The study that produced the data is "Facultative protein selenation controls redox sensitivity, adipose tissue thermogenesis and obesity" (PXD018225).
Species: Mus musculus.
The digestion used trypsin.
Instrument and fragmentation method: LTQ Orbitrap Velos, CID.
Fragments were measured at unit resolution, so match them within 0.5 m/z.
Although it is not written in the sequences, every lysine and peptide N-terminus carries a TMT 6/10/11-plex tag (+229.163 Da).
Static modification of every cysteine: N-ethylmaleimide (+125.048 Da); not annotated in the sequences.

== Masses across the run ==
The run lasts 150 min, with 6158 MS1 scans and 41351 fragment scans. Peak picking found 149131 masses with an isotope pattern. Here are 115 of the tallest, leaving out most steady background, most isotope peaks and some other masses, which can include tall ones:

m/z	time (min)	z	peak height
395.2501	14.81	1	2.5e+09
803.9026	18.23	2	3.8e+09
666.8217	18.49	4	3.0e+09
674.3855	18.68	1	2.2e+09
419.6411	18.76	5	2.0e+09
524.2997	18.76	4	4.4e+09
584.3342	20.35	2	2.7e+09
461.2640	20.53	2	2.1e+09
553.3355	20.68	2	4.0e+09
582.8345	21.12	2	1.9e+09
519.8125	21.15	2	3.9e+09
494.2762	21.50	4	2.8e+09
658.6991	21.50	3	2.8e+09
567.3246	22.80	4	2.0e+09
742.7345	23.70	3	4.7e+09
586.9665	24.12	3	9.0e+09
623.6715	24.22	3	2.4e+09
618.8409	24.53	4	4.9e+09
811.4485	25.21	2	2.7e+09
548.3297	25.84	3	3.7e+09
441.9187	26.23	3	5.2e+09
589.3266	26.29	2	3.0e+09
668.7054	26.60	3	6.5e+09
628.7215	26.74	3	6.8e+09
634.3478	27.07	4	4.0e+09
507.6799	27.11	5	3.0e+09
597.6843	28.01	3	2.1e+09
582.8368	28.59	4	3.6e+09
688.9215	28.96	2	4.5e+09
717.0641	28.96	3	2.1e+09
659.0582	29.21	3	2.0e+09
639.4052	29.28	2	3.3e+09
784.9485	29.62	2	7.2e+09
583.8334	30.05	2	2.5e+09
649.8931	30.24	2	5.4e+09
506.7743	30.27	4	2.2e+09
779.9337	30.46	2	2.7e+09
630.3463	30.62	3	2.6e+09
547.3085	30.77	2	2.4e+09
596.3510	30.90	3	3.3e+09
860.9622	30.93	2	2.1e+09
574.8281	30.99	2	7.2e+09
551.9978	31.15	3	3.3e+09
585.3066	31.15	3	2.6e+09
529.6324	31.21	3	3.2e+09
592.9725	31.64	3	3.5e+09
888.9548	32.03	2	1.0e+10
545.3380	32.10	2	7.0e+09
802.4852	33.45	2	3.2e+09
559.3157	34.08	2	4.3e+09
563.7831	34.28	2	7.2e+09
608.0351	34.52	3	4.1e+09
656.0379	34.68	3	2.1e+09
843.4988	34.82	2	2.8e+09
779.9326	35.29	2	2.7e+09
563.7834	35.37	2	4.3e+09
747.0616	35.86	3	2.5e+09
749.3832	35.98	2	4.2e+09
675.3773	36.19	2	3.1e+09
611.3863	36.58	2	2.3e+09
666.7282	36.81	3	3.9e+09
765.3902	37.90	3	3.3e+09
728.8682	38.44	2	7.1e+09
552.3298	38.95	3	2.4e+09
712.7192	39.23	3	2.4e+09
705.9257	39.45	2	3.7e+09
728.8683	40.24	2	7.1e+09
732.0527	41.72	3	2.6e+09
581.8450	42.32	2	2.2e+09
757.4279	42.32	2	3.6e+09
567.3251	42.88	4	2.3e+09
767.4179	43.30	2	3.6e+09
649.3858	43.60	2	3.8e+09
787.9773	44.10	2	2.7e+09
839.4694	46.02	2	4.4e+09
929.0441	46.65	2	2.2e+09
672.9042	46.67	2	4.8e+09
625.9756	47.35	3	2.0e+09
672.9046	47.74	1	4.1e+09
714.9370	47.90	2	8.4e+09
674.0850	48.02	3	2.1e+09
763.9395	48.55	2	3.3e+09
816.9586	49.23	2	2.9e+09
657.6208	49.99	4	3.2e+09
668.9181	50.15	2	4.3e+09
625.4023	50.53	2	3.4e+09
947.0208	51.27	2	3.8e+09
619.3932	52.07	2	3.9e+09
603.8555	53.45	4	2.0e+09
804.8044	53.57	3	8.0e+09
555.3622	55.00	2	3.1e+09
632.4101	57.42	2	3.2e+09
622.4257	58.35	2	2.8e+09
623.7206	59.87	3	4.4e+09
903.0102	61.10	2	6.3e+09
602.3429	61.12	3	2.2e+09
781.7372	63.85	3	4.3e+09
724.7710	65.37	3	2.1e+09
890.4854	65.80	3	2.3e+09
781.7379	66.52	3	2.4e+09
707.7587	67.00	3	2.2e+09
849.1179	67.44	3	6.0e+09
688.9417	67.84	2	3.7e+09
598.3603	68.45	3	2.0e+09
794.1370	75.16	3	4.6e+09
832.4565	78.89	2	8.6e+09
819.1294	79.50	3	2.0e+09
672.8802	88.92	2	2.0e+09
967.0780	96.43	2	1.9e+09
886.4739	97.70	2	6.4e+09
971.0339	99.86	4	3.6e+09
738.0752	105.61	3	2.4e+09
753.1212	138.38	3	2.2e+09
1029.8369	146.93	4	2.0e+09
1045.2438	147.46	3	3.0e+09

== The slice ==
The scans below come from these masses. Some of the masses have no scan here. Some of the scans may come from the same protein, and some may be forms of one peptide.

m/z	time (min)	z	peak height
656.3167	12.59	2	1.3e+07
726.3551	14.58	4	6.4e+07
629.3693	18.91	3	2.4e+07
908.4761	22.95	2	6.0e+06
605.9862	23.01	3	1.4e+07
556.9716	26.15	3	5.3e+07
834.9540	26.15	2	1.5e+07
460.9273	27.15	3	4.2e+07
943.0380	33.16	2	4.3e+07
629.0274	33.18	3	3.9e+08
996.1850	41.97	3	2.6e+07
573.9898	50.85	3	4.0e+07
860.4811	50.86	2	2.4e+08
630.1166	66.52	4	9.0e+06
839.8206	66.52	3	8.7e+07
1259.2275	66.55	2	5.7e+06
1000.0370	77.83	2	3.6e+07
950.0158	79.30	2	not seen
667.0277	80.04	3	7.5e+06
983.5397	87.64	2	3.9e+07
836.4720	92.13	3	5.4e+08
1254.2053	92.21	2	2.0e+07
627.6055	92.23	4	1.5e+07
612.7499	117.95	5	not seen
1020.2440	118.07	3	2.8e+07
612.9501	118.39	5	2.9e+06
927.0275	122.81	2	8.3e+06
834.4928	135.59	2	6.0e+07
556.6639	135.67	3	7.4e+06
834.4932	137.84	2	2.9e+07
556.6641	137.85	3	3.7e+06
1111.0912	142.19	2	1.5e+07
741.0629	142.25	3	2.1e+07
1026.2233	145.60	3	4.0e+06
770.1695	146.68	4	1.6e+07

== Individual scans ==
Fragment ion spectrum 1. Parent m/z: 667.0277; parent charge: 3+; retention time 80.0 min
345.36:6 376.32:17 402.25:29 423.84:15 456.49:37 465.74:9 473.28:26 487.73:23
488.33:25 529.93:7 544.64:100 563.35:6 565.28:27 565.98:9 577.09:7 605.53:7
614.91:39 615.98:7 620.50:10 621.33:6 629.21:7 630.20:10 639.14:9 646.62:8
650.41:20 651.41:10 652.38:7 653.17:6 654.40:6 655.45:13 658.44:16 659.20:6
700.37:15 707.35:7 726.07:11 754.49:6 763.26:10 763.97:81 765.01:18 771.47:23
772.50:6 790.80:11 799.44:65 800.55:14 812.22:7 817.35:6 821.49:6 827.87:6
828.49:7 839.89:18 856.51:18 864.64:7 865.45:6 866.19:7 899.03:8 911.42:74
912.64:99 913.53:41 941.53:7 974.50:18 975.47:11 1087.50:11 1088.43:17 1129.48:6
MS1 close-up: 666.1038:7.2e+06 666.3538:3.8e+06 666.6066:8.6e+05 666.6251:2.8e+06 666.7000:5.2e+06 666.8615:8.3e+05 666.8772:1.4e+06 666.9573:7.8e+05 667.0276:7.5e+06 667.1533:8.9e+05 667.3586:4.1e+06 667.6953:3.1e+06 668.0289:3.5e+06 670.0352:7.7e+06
Top hit: QCSSGLQAVANIAGGIR
Assignment confidence: 0.99
From: 3-ketoacyl-CoA thiolase A, peroxisomal (Acaa1a, Q921H8) (or a close relative)
Fragment assignments: 345.36 [y3], 402.25 [y4], 473.28 [y5], 565.28 [b8²⁺], 614.91 [b9²⁺], 620.50 [y13²⁺], 650.41 [b10²⁺], 700.37 [y7], 763.97 [b12²⁺], 771.47 [y8], 772.50 [y8 M+1], 799.44 [b13²⁺], 817.35 [b5], 821.49 [y16²⁺], 827.87 [b14²⁺], 856.51 [b15²⁺], 912.64 [b16²⁺ or b6-H2O], 941.53 [y10], 1129.48 [b8]

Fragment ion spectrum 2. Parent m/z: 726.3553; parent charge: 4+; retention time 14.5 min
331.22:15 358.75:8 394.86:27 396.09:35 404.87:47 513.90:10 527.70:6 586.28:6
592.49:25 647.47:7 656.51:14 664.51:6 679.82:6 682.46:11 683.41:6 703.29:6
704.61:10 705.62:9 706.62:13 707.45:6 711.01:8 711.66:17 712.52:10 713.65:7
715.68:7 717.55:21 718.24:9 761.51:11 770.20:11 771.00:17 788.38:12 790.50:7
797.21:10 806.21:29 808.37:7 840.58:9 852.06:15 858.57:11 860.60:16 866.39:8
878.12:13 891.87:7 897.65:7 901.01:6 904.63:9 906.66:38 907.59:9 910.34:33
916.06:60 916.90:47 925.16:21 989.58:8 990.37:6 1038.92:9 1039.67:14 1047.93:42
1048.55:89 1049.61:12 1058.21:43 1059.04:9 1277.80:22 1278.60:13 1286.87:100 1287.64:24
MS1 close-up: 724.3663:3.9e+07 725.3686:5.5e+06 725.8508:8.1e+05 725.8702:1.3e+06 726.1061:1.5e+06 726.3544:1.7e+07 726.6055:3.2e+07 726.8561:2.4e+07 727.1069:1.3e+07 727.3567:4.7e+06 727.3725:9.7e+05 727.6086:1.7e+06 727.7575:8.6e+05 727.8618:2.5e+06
Top hit: TSVRDHEEQEVASGGPADQFSDRR
Assignment confidence: 0.99
From: Protein ABHD15 (Abhd15, Q5F2F2)
Fragment assignments: 331.22 [y2 or b1], 394.86 [b5²⁺], 404.87 [y6²⁺], 527.70 [b7²⁺], 592.49 [b8²⁺], 656.51 [b9²⁺ or b4-NH3], 682.46 [y13²⁺], 788.38 [b5], 806.21 [b12²⁺], 808.37 [y6], 840.58 [b13-H2O²⁺], 860.60 [y16²⁺], 878.12 [b14²⁺], 906.66 [b15²⁺], 910.34 [b23³⁺], 916.06 [y17-H2O²⁺], 925.16 [y17²⁺], 989.58 [y18²⁺], 1047.93 [b18²⁺], 1058.21 [y19²⁺], 1277.80 [b22-H2O²⁺ or y23-H2O²⁺], 1286.87 [y23²⁺ or b22²⁺]

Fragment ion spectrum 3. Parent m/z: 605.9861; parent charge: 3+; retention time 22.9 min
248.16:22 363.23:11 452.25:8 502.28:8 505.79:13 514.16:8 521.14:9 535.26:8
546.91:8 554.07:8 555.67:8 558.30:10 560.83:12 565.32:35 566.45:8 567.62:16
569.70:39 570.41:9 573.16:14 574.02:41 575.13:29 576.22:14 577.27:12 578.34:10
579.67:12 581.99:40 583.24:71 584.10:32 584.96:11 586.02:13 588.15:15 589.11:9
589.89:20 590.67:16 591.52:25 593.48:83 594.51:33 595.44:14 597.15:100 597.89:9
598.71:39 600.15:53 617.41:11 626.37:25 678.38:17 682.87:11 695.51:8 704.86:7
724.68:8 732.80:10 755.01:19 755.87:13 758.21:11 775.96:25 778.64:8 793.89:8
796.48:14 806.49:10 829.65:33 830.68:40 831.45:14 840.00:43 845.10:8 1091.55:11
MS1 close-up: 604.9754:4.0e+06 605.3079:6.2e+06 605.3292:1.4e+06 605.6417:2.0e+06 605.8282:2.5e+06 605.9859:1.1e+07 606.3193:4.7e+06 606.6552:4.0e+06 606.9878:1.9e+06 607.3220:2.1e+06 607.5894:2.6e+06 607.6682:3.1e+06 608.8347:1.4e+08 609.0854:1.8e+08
Top hit: HSSLAGCQIINYR
Assignment confidence: 0.99
From: Clathrin heavy chain 1 (Cltc, Q68FD5)
Fragment assignments: 363.23 [b5²⁺], 452.25 [y3], 505.79 [b7²⁺], 560.83 [b8-H2O²⁺], 565.32 [y4], 566.45 [y4 M+1], 569.70 [b8²⁺], 581.99 [y9²⁺], 600.15 [precursor-H2O³⁺], 617.41 [b9-H2O²⁺], 626.37 [b9²⁺ or a4], 678.38 [y5], 682.87 [b10²⁺], 806.49 [y6], 1091.55 [y8]

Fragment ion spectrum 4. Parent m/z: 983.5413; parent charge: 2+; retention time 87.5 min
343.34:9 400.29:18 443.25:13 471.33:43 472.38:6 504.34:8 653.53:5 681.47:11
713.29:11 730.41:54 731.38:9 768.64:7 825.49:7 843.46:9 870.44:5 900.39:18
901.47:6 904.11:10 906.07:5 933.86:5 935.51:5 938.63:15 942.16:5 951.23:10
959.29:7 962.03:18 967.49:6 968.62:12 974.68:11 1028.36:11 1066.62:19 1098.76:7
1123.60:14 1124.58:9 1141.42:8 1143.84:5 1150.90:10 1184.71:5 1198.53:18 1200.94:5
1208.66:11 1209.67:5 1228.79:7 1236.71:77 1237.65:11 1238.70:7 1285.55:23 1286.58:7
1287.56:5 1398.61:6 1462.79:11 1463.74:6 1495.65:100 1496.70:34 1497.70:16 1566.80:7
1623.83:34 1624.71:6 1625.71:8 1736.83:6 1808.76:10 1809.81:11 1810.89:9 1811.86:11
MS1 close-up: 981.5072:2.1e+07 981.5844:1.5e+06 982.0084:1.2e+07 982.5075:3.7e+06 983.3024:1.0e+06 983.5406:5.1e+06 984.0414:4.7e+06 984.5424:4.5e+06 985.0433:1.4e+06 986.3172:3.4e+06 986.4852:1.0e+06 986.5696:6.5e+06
Top hit: LGAPLSGLQGLPECTR
Assignment confidence: 0.99
From: PDZ and LIM domain protein 4 (Pdlim4, P70271)
Fragment assignments: 343.34 [b1], 400.29 [b2], 443.25 [a3], 471.33 [b3], 472.38 [b3 M+1], 504.34 [y3], 653.53 [a5], 681.47 [b5], 713.29 [y5-NH3], 730.41 [y5], 731.38 [y5 M+1], 768.64 [b6], 825.49 [b7], 843.46 [y6], 900.39 [y7], 901.47 [y7 M+1], 938.63 [b8], 974.68 [precursor-H2O²⁺], 1028.36 [y8], 1066.62 [b9], 1123.60 [b10], 1124.58 [b10 M+1], 1141.42 [y9], 1198.53 [y10], 1236.71 [b11], 1237.65 [b11 M+1], 1285.55 [y11], 1286.58 [y11 M+1], 1398.61 [y12], 1462.79 [b13], 1463.74 [b13 M+1], 1495.65 [y13], 1496.70 [y13 M+1], 1566.80 [y14], 1623.83 [y15], 1624.71 [y15 M+1]

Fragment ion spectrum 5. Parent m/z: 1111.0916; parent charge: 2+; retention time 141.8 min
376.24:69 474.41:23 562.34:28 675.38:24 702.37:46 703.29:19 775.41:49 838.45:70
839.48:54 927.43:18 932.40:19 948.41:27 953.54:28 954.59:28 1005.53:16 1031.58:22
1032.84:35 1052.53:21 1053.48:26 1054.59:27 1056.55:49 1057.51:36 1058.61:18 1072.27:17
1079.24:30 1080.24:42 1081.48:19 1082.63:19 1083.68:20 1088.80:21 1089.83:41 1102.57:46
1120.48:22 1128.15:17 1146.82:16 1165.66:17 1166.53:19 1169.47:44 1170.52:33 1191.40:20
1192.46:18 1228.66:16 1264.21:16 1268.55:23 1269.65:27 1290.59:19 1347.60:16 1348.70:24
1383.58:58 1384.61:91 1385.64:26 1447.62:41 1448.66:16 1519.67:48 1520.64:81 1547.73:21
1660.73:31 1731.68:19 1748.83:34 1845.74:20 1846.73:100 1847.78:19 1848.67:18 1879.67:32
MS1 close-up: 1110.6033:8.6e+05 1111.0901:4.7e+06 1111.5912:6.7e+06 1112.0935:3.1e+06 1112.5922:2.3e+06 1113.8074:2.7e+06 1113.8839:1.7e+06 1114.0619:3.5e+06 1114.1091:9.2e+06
Top hit: LMCPQEIVDYIADK
Assignment confidence: 0.99
From: Acyl carrier protein, mitochondrial (Ndufab1, Q9CR21)
Fragment assignments: 376.24 [y1], 474.41 [b2], 562.34 [y3], 675.38 [y4], 702.37 [b3], 703.29 [b3 M+1], 838.45 [y5], 927.43 [b5], 953.54 [y6], 1052.53 [y7], 1056.55 [b6], 1057.51 [b6 M+1], 1165.66 [y8], 1169.47 [b7], 1170.52 [b7 M+1], 1268.55 [b8], 1383.58 [b9], 1519.67 [y11], 1845.74 [b13]

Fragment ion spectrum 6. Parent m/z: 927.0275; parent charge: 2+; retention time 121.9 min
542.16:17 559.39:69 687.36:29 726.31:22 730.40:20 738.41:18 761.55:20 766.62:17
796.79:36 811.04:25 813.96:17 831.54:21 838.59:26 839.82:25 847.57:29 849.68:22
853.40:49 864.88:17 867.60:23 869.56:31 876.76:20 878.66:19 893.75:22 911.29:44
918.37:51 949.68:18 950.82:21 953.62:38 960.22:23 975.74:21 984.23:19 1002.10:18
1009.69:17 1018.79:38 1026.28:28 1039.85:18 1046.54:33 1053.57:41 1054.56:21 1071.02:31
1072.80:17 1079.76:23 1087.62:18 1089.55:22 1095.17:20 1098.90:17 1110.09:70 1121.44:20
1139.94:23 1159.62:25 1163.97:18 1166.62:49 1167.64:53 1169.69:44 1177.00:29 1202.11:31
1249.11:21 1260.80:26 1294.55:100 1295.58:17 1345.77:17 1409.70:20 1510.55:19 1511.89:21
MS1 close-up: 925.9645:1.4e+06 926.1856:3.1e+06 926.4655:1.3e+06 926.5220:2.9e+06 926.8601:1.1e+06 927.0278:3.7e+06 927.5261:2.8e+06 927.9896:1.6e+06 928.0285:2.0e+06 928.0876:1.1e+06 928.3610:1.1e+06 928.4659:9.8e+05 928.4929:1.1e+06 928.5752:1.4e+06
Top hit: LTDQLPLIIVCDR
Assignment confidence: 0.98
From: Clathrin heavy chain 1 (Cltc, Q68FD5)
Fragment assignments: 559.39 [b3], 687.36 [b4], 730.40 [y5], 918.37 [precursor-H2O²⁺], 1053.57 [y8], 1054.56 [y8 M+1], 1166.62 [y9], 1294.55 [y10], 1295.58 [y10 M+1], 1409.70 [y11]

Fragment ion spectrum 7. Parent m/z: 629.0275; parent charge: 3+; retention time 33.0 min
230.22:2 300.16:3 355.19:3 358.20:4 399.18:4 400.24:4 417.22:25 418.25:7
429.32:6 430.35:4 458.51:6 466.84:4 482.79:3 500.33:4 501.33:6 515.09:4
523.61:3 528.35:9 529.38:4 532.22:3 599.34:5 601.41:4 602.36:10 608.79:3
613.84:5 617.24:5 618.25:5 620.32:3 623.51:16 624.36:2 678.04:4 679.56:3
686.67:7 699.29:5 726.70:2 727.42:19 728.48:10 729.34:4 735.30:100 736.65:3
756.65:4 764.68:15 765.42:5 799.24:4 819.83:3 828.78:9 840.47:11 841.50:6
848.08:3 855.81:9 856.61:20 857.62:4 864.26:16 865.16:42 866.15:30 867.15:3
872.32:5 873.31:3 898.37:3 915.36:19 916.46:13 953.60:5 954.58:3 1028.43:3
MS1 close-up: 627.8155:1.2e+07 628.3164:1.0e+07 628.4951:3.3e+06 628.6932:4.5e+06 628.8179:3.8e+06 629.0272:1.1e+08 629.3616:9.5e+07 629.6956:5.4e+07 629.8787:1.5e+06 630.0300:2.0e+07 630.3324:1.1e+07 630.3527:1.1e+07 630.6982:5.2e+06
Top hit: QAVAQILPFRDQNR
Assignment confidence: 0.99
From: GDH/6PGL endoplasmic bifunctional protein (H6pd, Q8CFX1)
Fragment assignments: 358.20 [b1], 399.18 [y3-H2O], 417.22 [y3], 429.32 [b2], 466.84 [y7²⁺], 500.33 [a3], 528.35 [b3], 529.38 [b3 M+1], 532.22 [y4], 679.56 [y11²⁺], 727.42 [b5], 728.48 [b5 M+1], 735.30 [b11²⁺], 764.68 [y13²⁺], 840.47 [b6], 841.50 [b6 M+1], 855.81 [b13²⁺], 915.36 [y7-NH3], 916.46 [y7-NH3 M+1], 953.60 [b7], 954.58 [b7 M+1]

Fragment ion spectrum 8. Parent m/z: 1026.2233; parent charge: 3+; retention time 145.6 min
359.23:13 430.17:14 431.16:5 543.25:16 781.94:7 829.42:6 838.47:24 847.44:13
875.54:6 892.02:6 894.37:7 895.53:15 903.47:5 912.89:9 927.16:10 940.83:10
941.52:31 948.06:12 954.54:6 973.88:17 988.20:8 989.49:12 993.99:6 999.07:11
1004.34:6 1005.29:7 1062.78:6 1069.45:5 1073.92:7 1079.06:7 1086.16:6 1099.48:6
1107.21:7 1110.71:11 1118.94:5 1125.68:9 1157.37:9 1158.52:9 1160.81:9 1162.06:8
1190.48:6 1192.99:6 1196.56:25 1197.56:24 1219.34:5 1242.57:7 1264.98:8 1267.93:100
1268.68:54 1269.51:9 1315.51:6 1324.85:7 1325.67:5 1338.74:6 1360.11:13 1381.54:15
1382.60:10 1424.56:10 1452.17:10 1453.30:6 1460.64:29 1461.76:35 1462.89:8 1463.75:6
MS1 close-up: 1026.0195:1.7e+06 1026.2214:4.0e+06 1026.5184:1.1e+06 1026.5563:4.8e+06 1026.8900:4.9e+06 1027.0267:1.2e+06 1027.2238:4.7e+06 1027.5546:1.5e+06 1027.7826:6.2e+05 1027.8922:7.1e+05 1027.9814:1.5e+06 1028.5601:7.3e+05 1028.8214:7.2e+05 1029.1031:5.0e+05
Top hit: EALPGGCSLICKPSALAQCLLR
Assignment confidence: 0.99
From: Protein ABHD15 (Abhd15, Q5F2F2)
Fragment assignments: 359.23 [b1], 430.17 [b2], 431.16 [b2 M+1], 543.25 [b3], 940.83 [b12²⁺], 941.52 [y7], 948.06 [y13²⁺], 989.49 [b13²⁺], 1069.45 [b8], 1099.48 [y9], 1160.81 [b17²⁺], 1162.06 [y16²⁺], 1190.48 [y17²⁺], 1196.56 [y10], 1219.34 [y18²⁺], 1267.93 [y19²⁺], 1338.74 [b19²⁺], 1360.11 [y21²⁺], 1452.17 [b21²⁺]

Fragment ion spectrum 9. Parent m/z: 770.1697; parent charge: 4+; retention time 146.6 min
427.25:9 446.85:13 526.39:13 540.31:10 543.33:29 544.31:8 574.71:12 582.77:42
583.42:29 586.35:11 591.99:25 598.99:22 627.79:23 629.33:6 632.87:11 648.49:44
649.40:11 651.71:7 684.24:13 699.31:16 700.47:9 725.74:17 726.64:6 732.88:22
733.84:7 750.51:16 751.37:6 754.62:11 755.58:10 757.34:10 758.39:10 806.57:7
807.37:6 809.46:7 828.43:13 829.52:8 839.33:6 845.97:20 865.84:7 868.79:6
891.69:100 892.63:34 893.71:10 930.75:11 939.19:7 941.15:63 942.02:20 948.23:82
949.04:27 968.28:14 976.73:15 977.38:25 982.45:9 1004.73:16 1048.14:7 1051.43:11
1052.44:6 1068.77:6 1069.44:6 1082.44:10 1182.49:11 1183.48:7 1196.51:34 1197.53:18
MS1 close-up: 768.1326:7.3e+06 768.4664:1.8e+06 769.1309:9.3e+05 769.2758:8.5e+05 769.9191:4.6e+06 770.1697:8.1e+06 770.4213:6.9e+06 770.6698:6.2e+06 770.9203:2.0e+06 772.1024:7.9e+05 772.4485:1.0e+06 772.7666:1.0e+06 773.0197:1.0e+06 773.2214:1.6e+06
Top hit: EALPGGCSLICKPSALAQCLLR with an M+1 precursor
Assignment confidence: 0.99
From: Protein ABHD15 (Abhd15, Q5F2F2)
Fragment assignments: 543.33 [b3], 544.31 [b3 M+1], 598.99 [y10²⁺], 629.33 [y4], 648.49 [b10²⁺], 699.31 [y15³⁺], 757.34 [y5], 828.43 [y6], 829.52 [y6 M+1], 891.69 [y12²⁺], 941.15 [b12²⁺], 948.23 [y13²⁺], 982.45 [b7], 1004.73 [y14²⁺], 1048.14 [y15²⁺], 1051.43 [b8-H2O], 1052.44 [b8-H2O M+1], 1068.77 [b15²⁺], 1069.44 [b8], 1082.44 [y9-NH3], 1182.49 [b9], 1183.48 [b9 M+1], 1196.51 [y10], 1197.53 [y10 M+1]

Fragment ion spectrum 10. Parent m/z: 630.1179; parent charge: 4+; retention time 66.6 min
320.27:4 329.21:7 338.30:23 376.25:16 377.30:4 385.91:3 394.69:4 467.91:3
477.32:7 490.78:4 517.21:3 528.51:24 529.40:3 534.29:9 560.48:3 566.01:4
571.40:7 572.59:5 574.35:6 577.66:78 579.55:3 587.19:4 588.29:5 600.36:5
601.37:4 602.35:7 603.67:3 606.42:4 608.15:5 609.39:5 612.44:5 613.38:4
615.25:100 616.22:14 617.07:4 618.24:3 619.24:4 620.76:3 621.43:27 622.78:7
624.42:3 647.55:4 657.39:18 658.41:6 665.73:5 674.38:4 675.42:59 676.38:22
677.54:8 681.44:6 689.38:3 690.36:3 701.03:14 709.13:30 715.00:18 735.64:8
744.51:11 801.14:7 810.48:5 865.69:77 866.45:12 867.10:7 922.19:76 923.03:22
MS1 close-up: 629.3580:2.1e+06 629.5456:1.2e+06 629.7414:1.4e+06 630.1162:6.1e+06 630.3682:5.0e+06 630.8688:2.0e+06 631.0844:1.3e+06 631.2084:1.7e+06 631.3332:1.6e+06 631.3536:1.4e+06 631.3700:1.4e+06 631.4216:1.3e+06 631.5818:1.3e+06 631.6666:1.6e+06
Top hit: KAEPMQWASLELPTTK
Assignment confidence: 0.99
From: Cysteine and histidine-rich domain-containing protein 1 (Chordc1, Q9D1P4)
Fragment assignments: 338.30 [y4²⁺], 376.25 [y1], 377.30 [y1 M+1], 477.32 [y2], 657.39 [y4-H2O], 675.42 [y4], 676.38 [y4 M+1], 701.03 [b8²⁺], 744.51 [b9²⁺], 865.69 [b11²⁺], 922.19 [b12²⁺]

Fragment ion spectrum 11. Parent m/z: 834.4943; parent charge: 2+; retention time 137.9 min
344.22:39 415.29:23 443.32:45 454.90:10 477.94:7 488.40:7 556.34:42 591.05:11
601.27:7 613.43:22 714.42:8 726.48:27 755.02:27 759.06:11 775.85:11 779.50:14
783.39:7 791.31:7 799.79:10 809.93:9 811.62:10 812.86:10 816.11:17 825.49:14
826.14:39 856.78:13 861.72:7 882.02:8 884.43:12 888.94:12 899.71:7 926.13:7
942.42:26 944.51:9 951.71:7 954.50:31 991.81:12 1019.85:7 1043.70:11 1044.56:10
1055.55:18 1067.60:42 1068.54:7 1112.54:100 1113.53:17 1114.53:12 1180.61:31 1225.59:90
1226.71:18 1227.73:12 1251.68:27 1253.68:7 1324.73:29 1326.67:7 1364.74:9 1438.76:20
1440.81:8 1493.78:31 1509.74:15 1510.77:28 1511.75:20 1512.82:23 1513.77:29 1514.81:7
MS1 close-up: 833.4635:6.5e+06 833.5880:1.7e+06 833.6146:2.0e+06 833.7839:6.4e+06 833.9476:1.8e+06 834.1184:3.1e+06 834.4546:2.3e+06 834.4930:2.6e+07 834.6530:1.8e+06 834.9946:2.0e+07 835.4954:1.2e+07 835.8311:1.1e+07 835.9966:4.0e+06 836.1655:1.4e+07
Top hit: NVLGLCLLALER
Assignment confidence: 0.99
From: Protein ABHD15 (Abhd15, Q5F2F2)
Fragment assignments: 344.22 [b1], 415.29 [a2], 443.32 [b2], 488.40 [y4], 556.34 [b3], 601.27 [y5], 613.43 [b4 or y10²⁺], 714.42 [y6], 726.48 [b5], 825.49 [precursor-H2O²⁺], 942.42 [y7], 954.50 [b6], 1055.55 [y8], 1067.60 [b7], 1068.54 [b7 M+1], 1112.54 [y9], 1113.53 [y9 M+1], 1180.61 [b8], 1225.59 [y10], 1226.71 [y10 M+1], 1251.68 [b9], 1324.73 [y11], 1364.74 [b10], 1493.78 [b11]

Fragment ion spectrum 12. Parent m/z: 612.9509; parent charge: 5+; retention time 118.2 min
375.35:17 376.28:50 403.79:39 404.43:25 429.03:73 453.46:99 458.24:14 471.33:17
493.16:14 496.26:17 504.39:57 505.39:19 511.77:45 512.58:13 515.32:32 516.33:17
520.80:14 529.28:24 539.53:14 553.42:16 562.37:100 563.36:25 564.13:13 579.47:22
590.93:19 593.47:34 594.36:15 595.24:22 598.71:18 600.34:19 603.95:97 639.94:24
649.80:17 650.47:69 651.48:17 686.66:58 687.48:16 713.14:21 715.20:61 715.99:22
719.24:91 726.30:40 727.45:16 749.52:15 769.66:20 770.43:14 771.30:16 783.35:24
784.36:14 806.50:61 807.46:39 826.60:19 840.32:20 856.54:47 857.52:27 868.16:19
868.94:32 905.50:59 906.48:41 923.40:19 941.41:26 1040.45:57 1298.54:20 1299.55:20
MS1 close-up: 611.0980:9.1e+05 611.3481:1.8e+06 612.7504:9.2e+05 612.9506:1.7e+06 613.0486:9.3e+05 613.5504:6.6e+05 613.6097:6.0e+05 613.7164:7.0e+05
Top hit: SYAVVGVPPDVM[Oxidation]GIGPAYAIPAALQK with an M+2 precursor
Assignment confidence: 0.65
Also possible: SYAVVGVP[Oxidation]PDVMGIGPAYAIPAALQK with an M+2 precursor (confidence 0.10); SYAVVGVPP[Oxidation]DVMGIGPAYAIPAALQK with an M+2 precursor (confidence 0.10)
Localization is not certain.
From: 3-ketoacyl-CoA thiolase A, peroxisomal (Acaa1a, Q921H8) (or a close relative)
Fragment assignments (best match): 376.28 [y1], 429.03 [y6²⁺], 504.39 [y2], 505.39 [y2 M+1], 520.80 [y8²⁺], 650.47 [b4], 651.48 [b4 M+1], 686.66 [y11²⁺], 749.52 [b5], 806.50 [b6], 807.46 [b6 M+1], 856.54 [y6], 857.52 [y6 M+1], 905.50 [b7], 906.48 [b7 M+1]

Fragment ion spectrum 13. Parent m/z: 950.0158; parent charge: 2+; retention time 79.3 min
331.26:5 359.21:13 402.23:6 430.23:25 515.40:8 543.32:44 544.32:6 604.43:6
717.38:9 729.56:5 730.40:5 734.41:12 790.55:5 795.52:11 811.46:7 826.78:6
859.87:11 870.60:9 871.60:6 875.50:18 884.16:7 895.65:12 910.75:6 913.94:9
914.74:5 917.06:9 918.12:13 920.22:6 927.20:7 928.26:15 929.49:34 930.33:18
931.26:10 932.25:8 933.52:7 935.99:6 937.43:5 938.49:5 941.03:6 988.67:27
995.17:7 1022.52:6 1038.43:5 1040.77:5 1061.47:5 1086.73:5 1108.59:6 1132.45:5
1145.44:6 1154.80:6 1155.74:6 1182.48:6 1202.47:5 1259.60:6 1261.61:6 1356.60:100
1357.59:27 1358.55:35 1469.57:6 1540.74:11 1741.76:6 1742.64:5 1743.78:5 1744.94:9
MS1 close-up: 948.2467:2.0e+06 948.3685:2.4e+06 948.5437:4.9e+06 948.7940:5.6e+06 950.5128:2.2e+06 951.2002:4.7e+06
Against scan 8, the neutral mass is about 1177.63 Da lighter. Recurring here: that scan's b1, b2 and b3.
Top hit: EALPGGCSLICK
Assignment confidence: 0.99
From: Protein ABHD15 (Abhd15, Q5F2F2)
Fragment assignments: 331.26 [a1], 359.21 [b1], 402.23 [a2], 430.23 [b2], 515.40 [a3], 543.32 [b3], 544.32 [b3 M+1], 604.43 [y2], 717.38 [y3], 941.03 [precursor-H2O²⁺], 1145.44 [y6], 1182.48 [b9], 1202.47 [y7], 1259.60 [y8], 1356.60 [y9], 1357.59 [y9 M+1], 1540.74 [y11]

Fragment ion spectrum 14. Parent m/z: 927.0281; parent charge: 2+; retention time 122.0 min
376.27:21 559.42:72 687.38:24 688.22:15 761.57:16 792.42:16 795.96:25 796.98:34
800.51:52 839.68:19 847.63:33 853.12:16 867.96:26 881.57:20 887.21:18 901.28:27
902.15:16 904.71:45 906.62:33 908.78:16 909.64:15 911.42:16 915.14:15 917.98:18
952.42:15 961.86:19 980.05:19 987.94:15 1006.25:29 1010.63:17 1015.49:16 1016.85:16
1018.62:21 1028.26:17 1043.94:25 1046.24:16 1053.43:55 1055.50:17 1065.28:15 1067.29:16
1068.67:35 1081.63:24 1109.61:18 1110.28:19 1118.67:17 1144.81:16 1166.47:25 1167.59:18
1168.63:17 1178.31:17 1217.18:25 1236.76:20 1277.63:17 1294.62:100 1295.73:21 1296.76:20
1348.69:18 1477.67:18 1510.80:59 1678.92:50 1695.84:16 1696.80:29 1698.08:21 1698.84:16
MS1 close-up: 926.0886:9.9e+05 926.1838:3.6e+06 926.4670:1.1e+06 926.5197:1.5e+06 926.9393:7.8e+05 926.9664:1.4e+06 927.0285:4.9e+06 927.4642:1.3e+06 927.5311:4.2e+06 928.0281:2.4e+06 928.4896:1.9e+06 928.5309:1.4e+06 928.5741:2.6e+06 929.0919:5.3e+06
The same precursor as scan 6 and at about the same time. Recurring here: scan 6's b3, b4, y8, y9 and y10.
Top hit: LTDQLPLIIVCDR
Assignment confidence: 0.99
From: Clathrin heavy chain 1 (Cltc, Q68FD5)
Fragment assignments: 559.42 [b3], 687.38 [b4], 800.51 [b5], 917.98 [precursor-H2O²⁺], 1010.63 [b7], 1053.43 [y8], 1166.47 [y9], 1167.59 [y9 M+1], 1236.76 [b9], 1277.63 [y10-NH3], 1294.62 [y10], 1295.73 [y10 M+1], 1510.80 [y12], 1678.92 [b12]

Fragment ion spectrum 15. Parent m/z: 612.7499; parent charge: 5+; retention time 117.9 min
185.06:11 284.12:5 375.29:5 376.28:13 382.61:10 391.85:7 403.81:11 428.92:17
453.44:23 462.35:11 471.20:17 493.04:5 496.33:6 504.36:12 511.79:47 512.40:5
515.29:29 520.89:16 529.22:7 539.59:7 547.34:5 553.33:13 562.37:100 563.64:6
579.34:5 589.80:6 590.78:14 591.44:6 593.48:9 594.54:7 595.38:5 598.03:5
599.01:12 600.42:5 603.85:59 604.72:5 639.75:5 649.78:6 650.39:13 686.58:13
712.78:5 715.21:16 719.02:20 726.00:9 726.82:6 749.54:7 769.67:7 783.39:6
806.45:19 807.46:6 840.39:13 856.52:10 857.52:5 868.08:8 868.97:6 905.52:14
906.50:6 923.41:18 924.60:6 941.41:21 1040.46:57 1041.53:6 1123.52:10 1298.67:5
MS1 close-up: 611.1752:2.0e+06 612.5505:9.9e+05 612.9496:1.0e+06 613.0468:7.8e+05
Top hit: SYAVVGVPPDVM[Oxidation]GIGPAYAIPAALQK with an M+1 precursor
Assignment confidence: 0.65
Also possible: SYAVVGVP[Oxidation]PDVMGIGPAYAIPAALQK with an M+1 precursor (confidence 0.10); SYAVVGVPP[Oxidation]DVMGIGPAYAIPAALQK with an M+1 precursor (confidence 0.10)
Localization is not certain.
From: 3-ketoacyl-CoA thiolase A, peroxisomal (Acaa1a, Q921H8) (or a close relative)
Fragment assignments (best match): 376.28 [y1], 403.81 [b6²⁺], 428.92 [y6²⁺], 453.44 [b7²⁺], 462.35 [b2-H2O], 504.36 [y2], 520.89 [y8²⁺], 600.42 [y3-NH3], 650.39 [b4], 686.58 [y11²⁺], 715.21 [y12²⁺], 749.54 [b5], 806.45 [b6], 807.46 [b6 M+1], 856.52 [y6], 857.52 [y6 M+1], 905.52 [b7], 906.50 [b7 M+1], 923.41 [y16²⁺], 1040.46 [y8], 1041.53 [y8 M+1]

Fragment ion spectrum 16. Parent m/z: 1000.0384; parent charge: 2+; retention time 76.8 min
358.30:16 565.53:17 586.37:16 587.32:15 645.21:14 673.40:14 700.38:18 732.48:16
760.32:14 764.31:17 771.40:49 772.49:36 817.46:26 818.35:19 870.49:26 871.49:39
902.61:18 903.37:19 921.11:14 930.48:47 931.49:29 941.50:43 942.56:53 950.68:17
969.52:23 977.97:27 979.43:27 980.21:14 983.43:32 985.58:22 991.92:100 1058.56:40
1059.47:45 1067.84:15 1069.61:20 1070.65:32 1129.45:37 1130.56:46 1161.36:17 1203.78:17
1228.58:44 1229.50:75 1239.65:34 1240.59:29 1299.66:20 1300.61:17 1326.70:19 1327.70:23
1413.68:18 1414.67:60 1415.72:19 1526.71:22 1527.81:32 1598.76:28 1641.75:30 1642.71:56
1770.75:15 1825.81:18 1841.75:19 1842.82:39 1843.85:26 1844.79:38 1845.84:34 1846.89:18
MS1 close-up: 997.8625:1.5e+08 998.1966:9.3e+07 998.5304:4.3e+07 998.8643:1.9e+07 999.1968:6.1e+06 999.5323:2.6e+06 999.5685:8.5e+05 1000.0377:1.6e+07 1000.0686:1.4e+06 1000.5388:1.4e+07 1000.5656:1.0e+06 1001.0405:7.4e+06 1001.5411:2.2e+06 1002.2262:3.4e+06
Same neutral mass as scan 1, in a different charge state, but 3 min earlier. The peaks in common include that scan's b5, b8, y7, y8 and y10.
Top hit: QCSSGLQAVANIAGGIR
Assignment confidence: 0.99
From: 3-ketoacyl-CoA thiolase A, peroxisomal (Acaa1a, Q921H8) (or a close relative)
Fragment assignments: 358.30 [b1], 586.37 [y6], 645.21 [a3], 673.40 [b3], 700.38 [y7], 760.32 [b4], 771.40 [y8], 817.46 [b5], 870.49 [y9], 930.48 [b6], 931.49 [b6 M+1], 941.50 [y10], 991.92 [precursor-NH3²⁺], 1058.56 [b7], 1069.61 [y11], 1129.45 [b8], 1228.58 [b9], 1239.65 [y13], 1240.59 [y13 M+1], 1299.66 [b10], 1300.61 [b10 M+1], 1326.70 [y14], 1413.68 [b11 or y15], 1526.71 [b12], 1641.75 [y16]

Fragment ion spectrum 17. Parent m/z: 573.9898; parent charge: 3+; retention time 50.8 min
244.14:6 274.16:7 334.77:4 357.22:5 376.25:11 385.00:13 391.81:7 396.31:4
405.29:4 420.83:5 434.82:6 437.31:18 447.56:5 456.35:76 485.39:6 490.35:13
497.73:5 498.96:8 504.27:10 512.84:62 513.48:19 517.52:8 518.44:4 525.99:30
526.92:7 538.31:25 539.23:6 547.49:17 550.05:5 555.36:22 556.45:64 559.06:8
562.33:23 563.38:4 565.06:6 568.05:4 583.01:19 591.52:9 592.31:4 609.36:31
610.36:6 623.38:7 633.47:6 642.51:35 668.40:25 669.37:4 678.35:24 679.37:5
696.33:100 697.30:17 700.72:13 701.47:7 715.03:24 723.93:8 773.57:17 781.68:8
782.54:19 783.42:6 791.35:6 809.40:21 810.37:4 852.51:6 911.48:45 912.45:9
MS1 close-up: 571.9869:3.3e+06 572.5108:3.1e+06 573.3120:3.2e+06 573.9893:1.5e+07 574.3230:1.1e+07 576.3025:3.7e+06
Top hit: EPVLNEISATYVR
Assignment confidence: 0.99
From: Nicotinamide/nicotinic acid mononucleotide adenylyltransferase 3 (Nmnat3, Q99JR6)
Fragment assignments: 274.16 [y2], 405.29 [y7²⁺], 437.31 [y3], 456.35 [b6²⁺ or b2], 512.84 [b7²⁺], 538.31 [y4], 539.23 [y4 M+1], 547.49 [b8-H2O²⁺], 555.36 [b3], 556.45 [b8²⁺], 583.01 [b9-H2O²⁺], 609.36 [y5], 610.36 [y5 M+1], 642.51 [b10²⁺], 668.40 [b4], 669.37 [b4 M+1], 678.35 [y6-H2O], 696.33 [y6], 697.30 [y6 M+1], 715.03 [b11-H2O²⁺], 723.93 [b11²⁺], 773.57 [b12²⁺], 782.54 [b5], 783.42 [b5 M+1], 809.40 [y7], 810.37 [y7 M+1], 911.48 [b6], 912.45 [b6 M+1]

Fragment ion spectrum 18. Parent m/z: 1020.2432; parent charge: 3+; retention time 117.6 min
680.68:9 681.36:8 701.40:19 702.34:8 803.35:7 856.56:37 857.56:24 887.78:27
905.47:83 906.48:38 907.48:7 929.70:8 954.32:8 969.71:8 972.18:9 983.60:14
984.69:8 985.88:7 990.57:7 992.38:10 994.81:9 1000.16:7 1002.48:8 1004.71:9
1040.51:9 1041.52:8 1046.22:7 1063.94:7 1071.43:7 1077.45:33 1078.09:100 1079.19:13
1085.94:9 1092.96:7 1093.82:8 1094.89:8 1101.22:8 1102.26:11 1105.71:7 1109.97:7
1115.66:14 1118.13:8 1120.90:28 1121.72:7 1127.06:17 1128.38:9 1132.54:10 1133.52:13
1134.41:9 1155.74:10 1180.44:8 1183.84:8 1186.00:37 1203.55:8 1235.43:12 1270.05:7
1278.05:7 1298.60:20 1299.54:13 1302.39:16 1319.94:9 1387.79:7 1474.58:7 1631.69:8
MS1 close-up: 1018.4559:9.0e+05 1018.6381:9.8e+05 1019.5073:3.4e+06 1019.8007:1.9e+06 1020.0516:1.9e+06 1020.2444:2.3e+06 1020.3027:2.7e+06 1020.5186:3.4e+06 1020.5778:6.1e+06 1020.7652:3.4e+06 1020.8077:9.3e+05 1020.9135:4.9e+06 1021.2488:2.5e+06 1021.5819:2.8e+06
Top hit: SYAVVGVPPDVM[Oxidation]GIGPAYAIPAALQK
Assignment confidence: 0.90
From: 3-ketoacyl-CoA thiolase A, peroxisomal (Acaa1a, Q921H8) (or a close relative)
Fragment assignments: 856.56 [y6], 857.56 [y6 M+1], 905.47 [b7], 906.48 [b7 M+1], 969.71 [y7], 1002.48 [b8], 1040.51 [y8], 1041.52 [y8 M+1], 1078.09 [y19²⁺], 1102.26 [b20²⁺], 1118.13 [y20-H2O²⁺], 1127.06 [y20²⁺], 1155.74 [y21²⁺], 1186.00 [b22²⁺], 1203.55 [y9]

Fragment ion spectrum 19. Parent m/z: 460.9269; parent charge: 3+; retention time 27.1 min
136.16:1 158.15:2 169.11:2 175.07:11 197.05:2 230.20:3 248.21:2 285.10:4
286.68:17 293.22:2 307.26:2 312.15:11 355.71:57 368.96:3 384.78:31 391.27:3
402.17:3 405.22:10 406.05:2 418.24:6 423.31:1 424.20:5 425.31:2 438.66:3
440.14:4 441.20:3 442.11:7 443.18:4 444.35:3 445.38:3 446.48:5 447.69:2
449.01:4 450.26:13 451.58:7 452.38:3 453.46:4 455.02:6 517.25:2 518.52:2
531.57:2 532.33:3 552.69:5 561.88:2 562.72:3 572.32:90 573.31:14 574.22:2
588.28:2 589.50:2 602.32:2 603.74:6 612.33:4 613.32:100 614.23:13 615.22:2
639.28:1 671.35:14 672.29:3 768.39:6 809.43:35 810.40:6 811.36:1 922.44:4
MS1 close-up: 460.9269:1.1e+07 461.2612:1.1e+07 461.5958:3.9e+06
Top hit: GYYPVIFHR
Assignment confidence: 0.99
From: Protein ABHD15 (Abhd15, Q5F2F2)
Fragment assignments: 175.07 [y1], 230.20 [y3²⁺], 286.68 [y4²⁺], 312.15 [y2], 355.71 [b4²⁺], 384.78 [y6²⁺], 405.22 [b5²⁺], 450.26 [b2], 572.32 [y4], 573.31 [y4 M+1], 603.74 [b8²⁺], 613.32 [b3], 614.23 [b3 M+1], 671.35 [y5], 672.29 [y5 M+1], 768.39 [y6], 809.43 [b5], 810.40 [b5 M+1], 922.44 [b6]

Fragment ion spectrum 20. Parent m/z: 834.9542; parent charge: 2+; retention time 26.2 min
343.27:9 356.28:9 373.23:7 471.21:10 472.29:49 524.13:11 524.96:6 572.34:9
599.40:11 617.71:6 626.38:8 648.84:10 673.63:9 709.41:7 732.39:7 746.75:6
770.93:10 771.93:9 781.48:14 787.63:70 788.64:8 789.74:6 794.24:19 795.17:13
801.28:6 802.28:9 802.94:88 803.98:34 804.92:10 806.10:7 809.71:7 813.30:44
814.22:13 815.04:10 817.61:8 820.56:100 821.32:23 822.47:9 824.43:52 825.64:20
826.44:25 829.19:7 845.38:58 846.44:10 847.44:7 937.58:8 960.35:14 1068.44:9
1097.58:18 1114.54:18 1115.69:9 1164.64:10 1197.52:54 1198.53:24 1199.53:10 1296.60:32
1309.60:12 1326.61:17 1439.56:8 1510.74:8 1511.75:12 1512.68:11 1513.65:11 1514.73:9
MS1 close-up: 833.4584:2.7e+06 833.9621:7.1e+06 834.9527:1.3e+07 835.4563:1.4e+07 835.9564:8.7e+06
Top hit: LQTHDIMEVPTR
Assignment confidence: 0.99
From: WASH complex subunit 5 (Washc5, Q8C2E7)
Fragment assignments: 343.27 [b1], 373.23 [y3], 471.21 [b2], 472.29 [y4], 572.34 [b3], 599.40 [b8²⁺], 648.84 [b9²⁺], 709.41 [b4], 732.39 [y6], 824.43 [b5], 845.38 [y7], 846.44 [y7 M+1], 937.58 [b6], 960.35 [y8], 1068.44 [b7], 1097.58 [y9], 1197.52 [b8], 1198.53 [y10], 1199.53 [y10 M+1], 1296.60 [b9], 1309.60 [y11-NH3], 1326.61 [y11]

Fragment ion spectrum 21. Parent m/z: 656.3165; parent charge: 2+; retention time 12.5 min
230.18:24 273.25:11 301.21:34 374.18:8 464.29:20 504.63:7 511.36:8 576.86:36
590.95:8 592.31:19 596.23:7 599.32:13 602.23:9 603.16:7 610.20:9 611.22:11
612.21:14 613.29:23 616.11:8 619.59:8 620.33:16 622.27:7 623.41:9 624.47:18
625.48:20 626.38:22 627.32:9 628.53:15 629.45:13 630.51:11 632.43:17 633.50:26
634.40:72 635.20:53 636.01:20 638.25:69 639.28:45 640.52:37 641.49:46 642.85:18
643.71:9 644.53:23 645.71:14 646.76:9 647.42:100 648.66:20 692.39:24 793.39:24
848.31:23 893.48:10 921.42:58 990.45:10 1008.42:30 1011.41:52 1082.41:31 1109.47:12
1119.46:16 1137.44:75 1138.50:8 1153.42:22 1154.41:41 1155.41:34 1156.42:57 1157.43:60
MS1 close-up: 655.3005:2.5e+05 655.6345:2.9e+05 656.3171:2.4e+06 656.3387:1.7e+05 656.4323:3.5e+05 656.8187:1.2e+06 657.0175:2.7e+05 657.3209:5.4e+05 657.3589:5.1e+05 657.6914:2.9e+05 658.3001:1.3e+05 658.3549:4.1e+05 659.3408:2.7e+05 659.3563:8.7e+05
Top hit: AYCTQSER
Assignment confidence: 0.99
From: GDH/6PGL endoplasmic bifunctional protein (H6pd, Q8CFX1)
Fragment assignments: 273.25 [a1], 301.21 [b1], 374.18 [y3-NH3], 464.29 [b2], 602.23 [y5-H2O], 620.33 [y5], 647.42 [precursor-H2O²⁺], 692.39 [b3], 793.39 [b4], 848.31 [y6], 921.42 [b5], 990.45 [b6-H2O], 1008.42 [b6], 1011.41 [y7], 1109.47 [a7], 1119.46 [b7-H2O], 1137.44 [b7], 1138.50 [b7 M+1]

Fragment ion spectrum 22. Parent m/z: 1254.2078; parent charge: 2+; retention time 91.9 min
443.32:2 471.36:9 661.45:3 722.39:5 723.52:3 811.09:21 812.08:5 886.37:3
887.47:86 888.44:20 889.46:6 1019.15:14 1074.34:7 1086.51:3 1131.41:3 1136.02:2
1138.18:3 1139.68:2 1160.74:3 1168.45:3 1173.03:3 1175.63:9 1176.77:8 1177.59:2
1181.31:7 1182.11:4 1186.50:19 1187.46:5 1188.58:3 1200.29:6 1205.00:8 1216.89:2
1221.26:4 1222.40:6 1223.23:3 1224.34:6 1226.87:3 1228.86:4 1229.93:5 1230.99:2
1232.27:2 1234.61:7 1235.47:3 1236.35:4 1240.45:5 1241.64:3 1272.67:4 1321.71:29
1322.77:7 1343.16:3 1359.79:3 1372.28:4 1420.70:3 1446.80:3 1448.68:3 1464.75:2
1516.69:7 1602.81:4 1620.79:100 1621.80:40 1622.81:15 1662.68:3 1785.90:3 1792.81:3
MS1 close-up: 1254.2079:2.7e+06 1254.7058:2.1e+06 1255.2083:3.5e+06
Top hit: LQPFGDPSDLKEAVTYIR
Assignment confidence: 0.90
From: Protein ABHD15 (Abhd15, Q5F2F2)
Fragment assignments: 443.32 [a2], 471.36 [b2], 661.45 [y9²⁺], 722.39 [y6], 811.09 [y12²⁺], 887.47 [b6], 888.44 [b6 M+1], 1019.15 [y16²⁺], 1168.45 [b9-H2O], 1186.50 [b9], 1187.46 [b9 M+1], 1321.71 [y9], 1322.77 [y9 M+1], 1602.81 [y12-H2O], 1620.79 [y12], 1621.80 [y12 M+1], 1785.90 [b12], 1792.81 [y14]

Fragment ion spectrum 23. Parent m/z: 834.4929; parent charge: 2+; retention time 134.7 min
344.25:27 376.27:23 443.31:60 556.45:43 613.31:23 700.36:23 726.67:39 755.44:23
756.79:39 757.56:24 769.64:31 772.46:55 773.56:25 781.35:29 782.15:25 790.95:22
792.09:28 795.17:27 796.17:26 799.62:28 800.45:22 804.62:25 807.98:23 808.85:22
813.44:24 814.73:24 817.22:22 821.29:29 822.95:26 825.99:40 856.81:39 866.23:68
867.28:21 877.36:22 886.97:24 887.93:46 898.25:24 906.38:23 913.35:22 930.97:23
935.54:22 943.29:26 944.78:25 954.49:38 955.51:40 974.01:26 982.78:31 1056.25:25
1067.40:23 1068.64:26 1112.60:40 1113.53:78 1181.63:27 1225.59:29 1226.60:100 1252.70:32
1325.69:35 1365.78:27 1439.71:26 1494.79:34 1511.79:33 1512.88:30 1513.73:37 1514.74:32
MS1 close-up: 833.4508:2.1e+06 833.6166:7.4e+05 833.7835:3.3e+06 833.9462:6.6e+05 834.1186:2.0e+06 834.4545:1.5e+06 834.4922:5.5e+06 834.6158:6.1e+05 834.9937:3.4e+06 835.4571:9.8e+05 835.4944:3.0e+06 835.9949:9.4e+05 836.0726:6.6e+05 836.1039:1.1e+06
Same precursor as scan 11, but 3 min earlier. Shared peaks include scan 11's b1, b2, b3, b5, b6, y9 and y10.
Top hit: NVLGLCLLALER
Assignment confidence: 0.90
From: Protein ABHD15 (Abhd15, Q5F2F2)
Fragment assignments: 344.25 [b1], 443.31 [b2], 556.45 [b3], 613.31 [b4], 726.67 [b5], 954.49 [b6], 1112.60 [y9], 1225.59 [y10]

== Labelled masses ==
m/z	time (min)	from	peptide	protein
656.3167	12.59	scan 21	AYCTQSER	H6pd
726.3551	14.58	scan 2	TSVRDHEEQEVASGGPADQFSDRR	Abhd15
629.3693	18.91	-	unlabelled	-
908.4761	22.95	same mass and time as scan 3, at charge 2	HSSLAGCQIINYR	Cltc
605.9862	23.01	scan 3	HSSLAGCQIINYR	Cltc
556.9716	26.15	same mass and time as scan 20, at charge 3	LQTHDIMEVPTR	Washc5
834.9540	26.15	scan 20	LQTHDIMEVPTR	Washc5
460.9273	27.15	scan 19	GYYPVIFHR	Abhd15
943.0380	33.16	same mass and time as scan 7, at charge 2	QAVAQILPFRDQNR	H6pd
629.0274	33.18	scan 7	QAVAQILPFRDQNR	H6pd
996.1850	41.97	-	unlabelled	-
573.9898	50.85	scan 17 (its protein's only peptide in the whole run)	EPVLNEISATYVR	Nmnat3 (rests on one peptide)
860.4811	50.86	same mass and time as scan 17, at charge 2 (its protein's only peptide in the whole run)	EPVLNEISATYVR	Nmnat3 (rests on one peptide)
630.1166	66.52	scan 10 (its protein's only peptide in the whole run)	KAEPMQWASLELPTTK	Chordc1 (rests on one peptide)
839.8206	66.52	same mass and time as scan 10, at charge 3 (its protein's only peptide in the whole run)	KAEPMQWASLELPTTK	Chordc1 (rests on one peptide)
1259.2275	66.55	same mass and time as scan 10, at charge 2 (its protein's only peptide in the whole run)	KAEPMQWASLELPTTK	Chordc1 (rests on one peptide)
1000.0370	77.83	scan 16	QCSSGLQAVANIAGGIR	Acaa1a (or a close relative)
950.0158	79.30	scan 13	EALPGGCSLICK	Abhd15
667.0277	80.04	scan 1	QCSSGLQAVANIAGGIR	Acaa1a (or a close relative)
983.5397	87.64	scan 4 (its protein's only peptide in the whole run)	LGAPLSGLQGLPECTR	Pdlim4 (rests on one peptide)
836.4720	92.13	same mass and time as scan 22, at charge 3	LQPFGDPSDLKEAVTYIR	Abhd15
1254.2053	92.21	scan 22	LQPFGDPSDLKEAVTYIR	Abhd15
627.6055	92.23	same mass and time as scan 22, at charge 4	LQPFGDPSDLKEAVTYIR	Abhd15
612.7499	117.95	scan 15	SYAVVGVPPDVM[Oxidation]GIGPAYAIPAALQK with an M+1 precursor (site uncertain)	Acaa1a (or a close relative)
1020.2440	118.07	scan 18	SYAVVGVPPDVM[Oxidation]GIGPAYAIPAALQK	Acaa1a (or a close relative)
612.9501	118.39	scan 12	SYAVVGVPPDVM[Oxidation]GIGPAYAIPAALQK with an M+2 precursor (site uncertain)	Acaa1a (or a close relative)
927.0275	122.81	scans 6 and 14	LTDQLPLIIVCDR	Cltc
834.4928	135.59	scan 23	NVLGLCLLALER	Abhd15
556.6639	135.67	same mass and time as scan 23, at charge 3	NVLGLCLLALER	Abhd15
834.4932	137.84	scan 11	NVLGLCLLALER	Abhd15
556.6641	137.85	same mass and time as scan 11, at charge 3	NVLGLCLLALER	Abhd15
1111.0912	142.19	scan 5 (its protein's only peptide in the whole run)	LMCPQEIVDYIADK	Ndufab1 (rests on one peptide)
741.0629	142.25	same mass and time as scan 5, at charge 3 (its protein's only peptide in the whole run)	LMCPQEIVDYIADK	Ndufab1 (rests on one peptide)
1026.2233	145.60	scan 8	EALPGGCSLICKPSALAQCLLR	Abhd15
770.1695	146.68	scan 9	EALPGGCSLICKPSALAQCLLR with an M+1 precursor	Abhd15

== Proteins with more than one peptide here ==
- Scans 1, 12, 15, 16 and 18: 2 peptides of 3-ketoacyl-CoA thiolase A, peroxisomal (Acaa1a, Q921H8). These scans cover residues 122-138 and 306-331 of its 424 residues. Each could also come from a close relative.
- Scans 2, 8, 9, 11, 13, 19, 22 and 23: 6 peptides of Protein ABHD15 (Abhd15, Q5F2F2). These scans cover residues 31-76, 164-184 and 197-214 of its 459 residues.
- Scans 3, 6 and 14: 2 peptides of Clathrin heavy chain 1 (Cltc, Q68FD5). These scans cover residues 145-157 and 768-780 of its 1675 residues.
- Scans 7 and 21: 2 peptides of GDH/6PGL endoplasmic bifunctional protein (H6pd, Q8CFX1). These scans cover residues 206-219 and 374-381 of its 789 residues.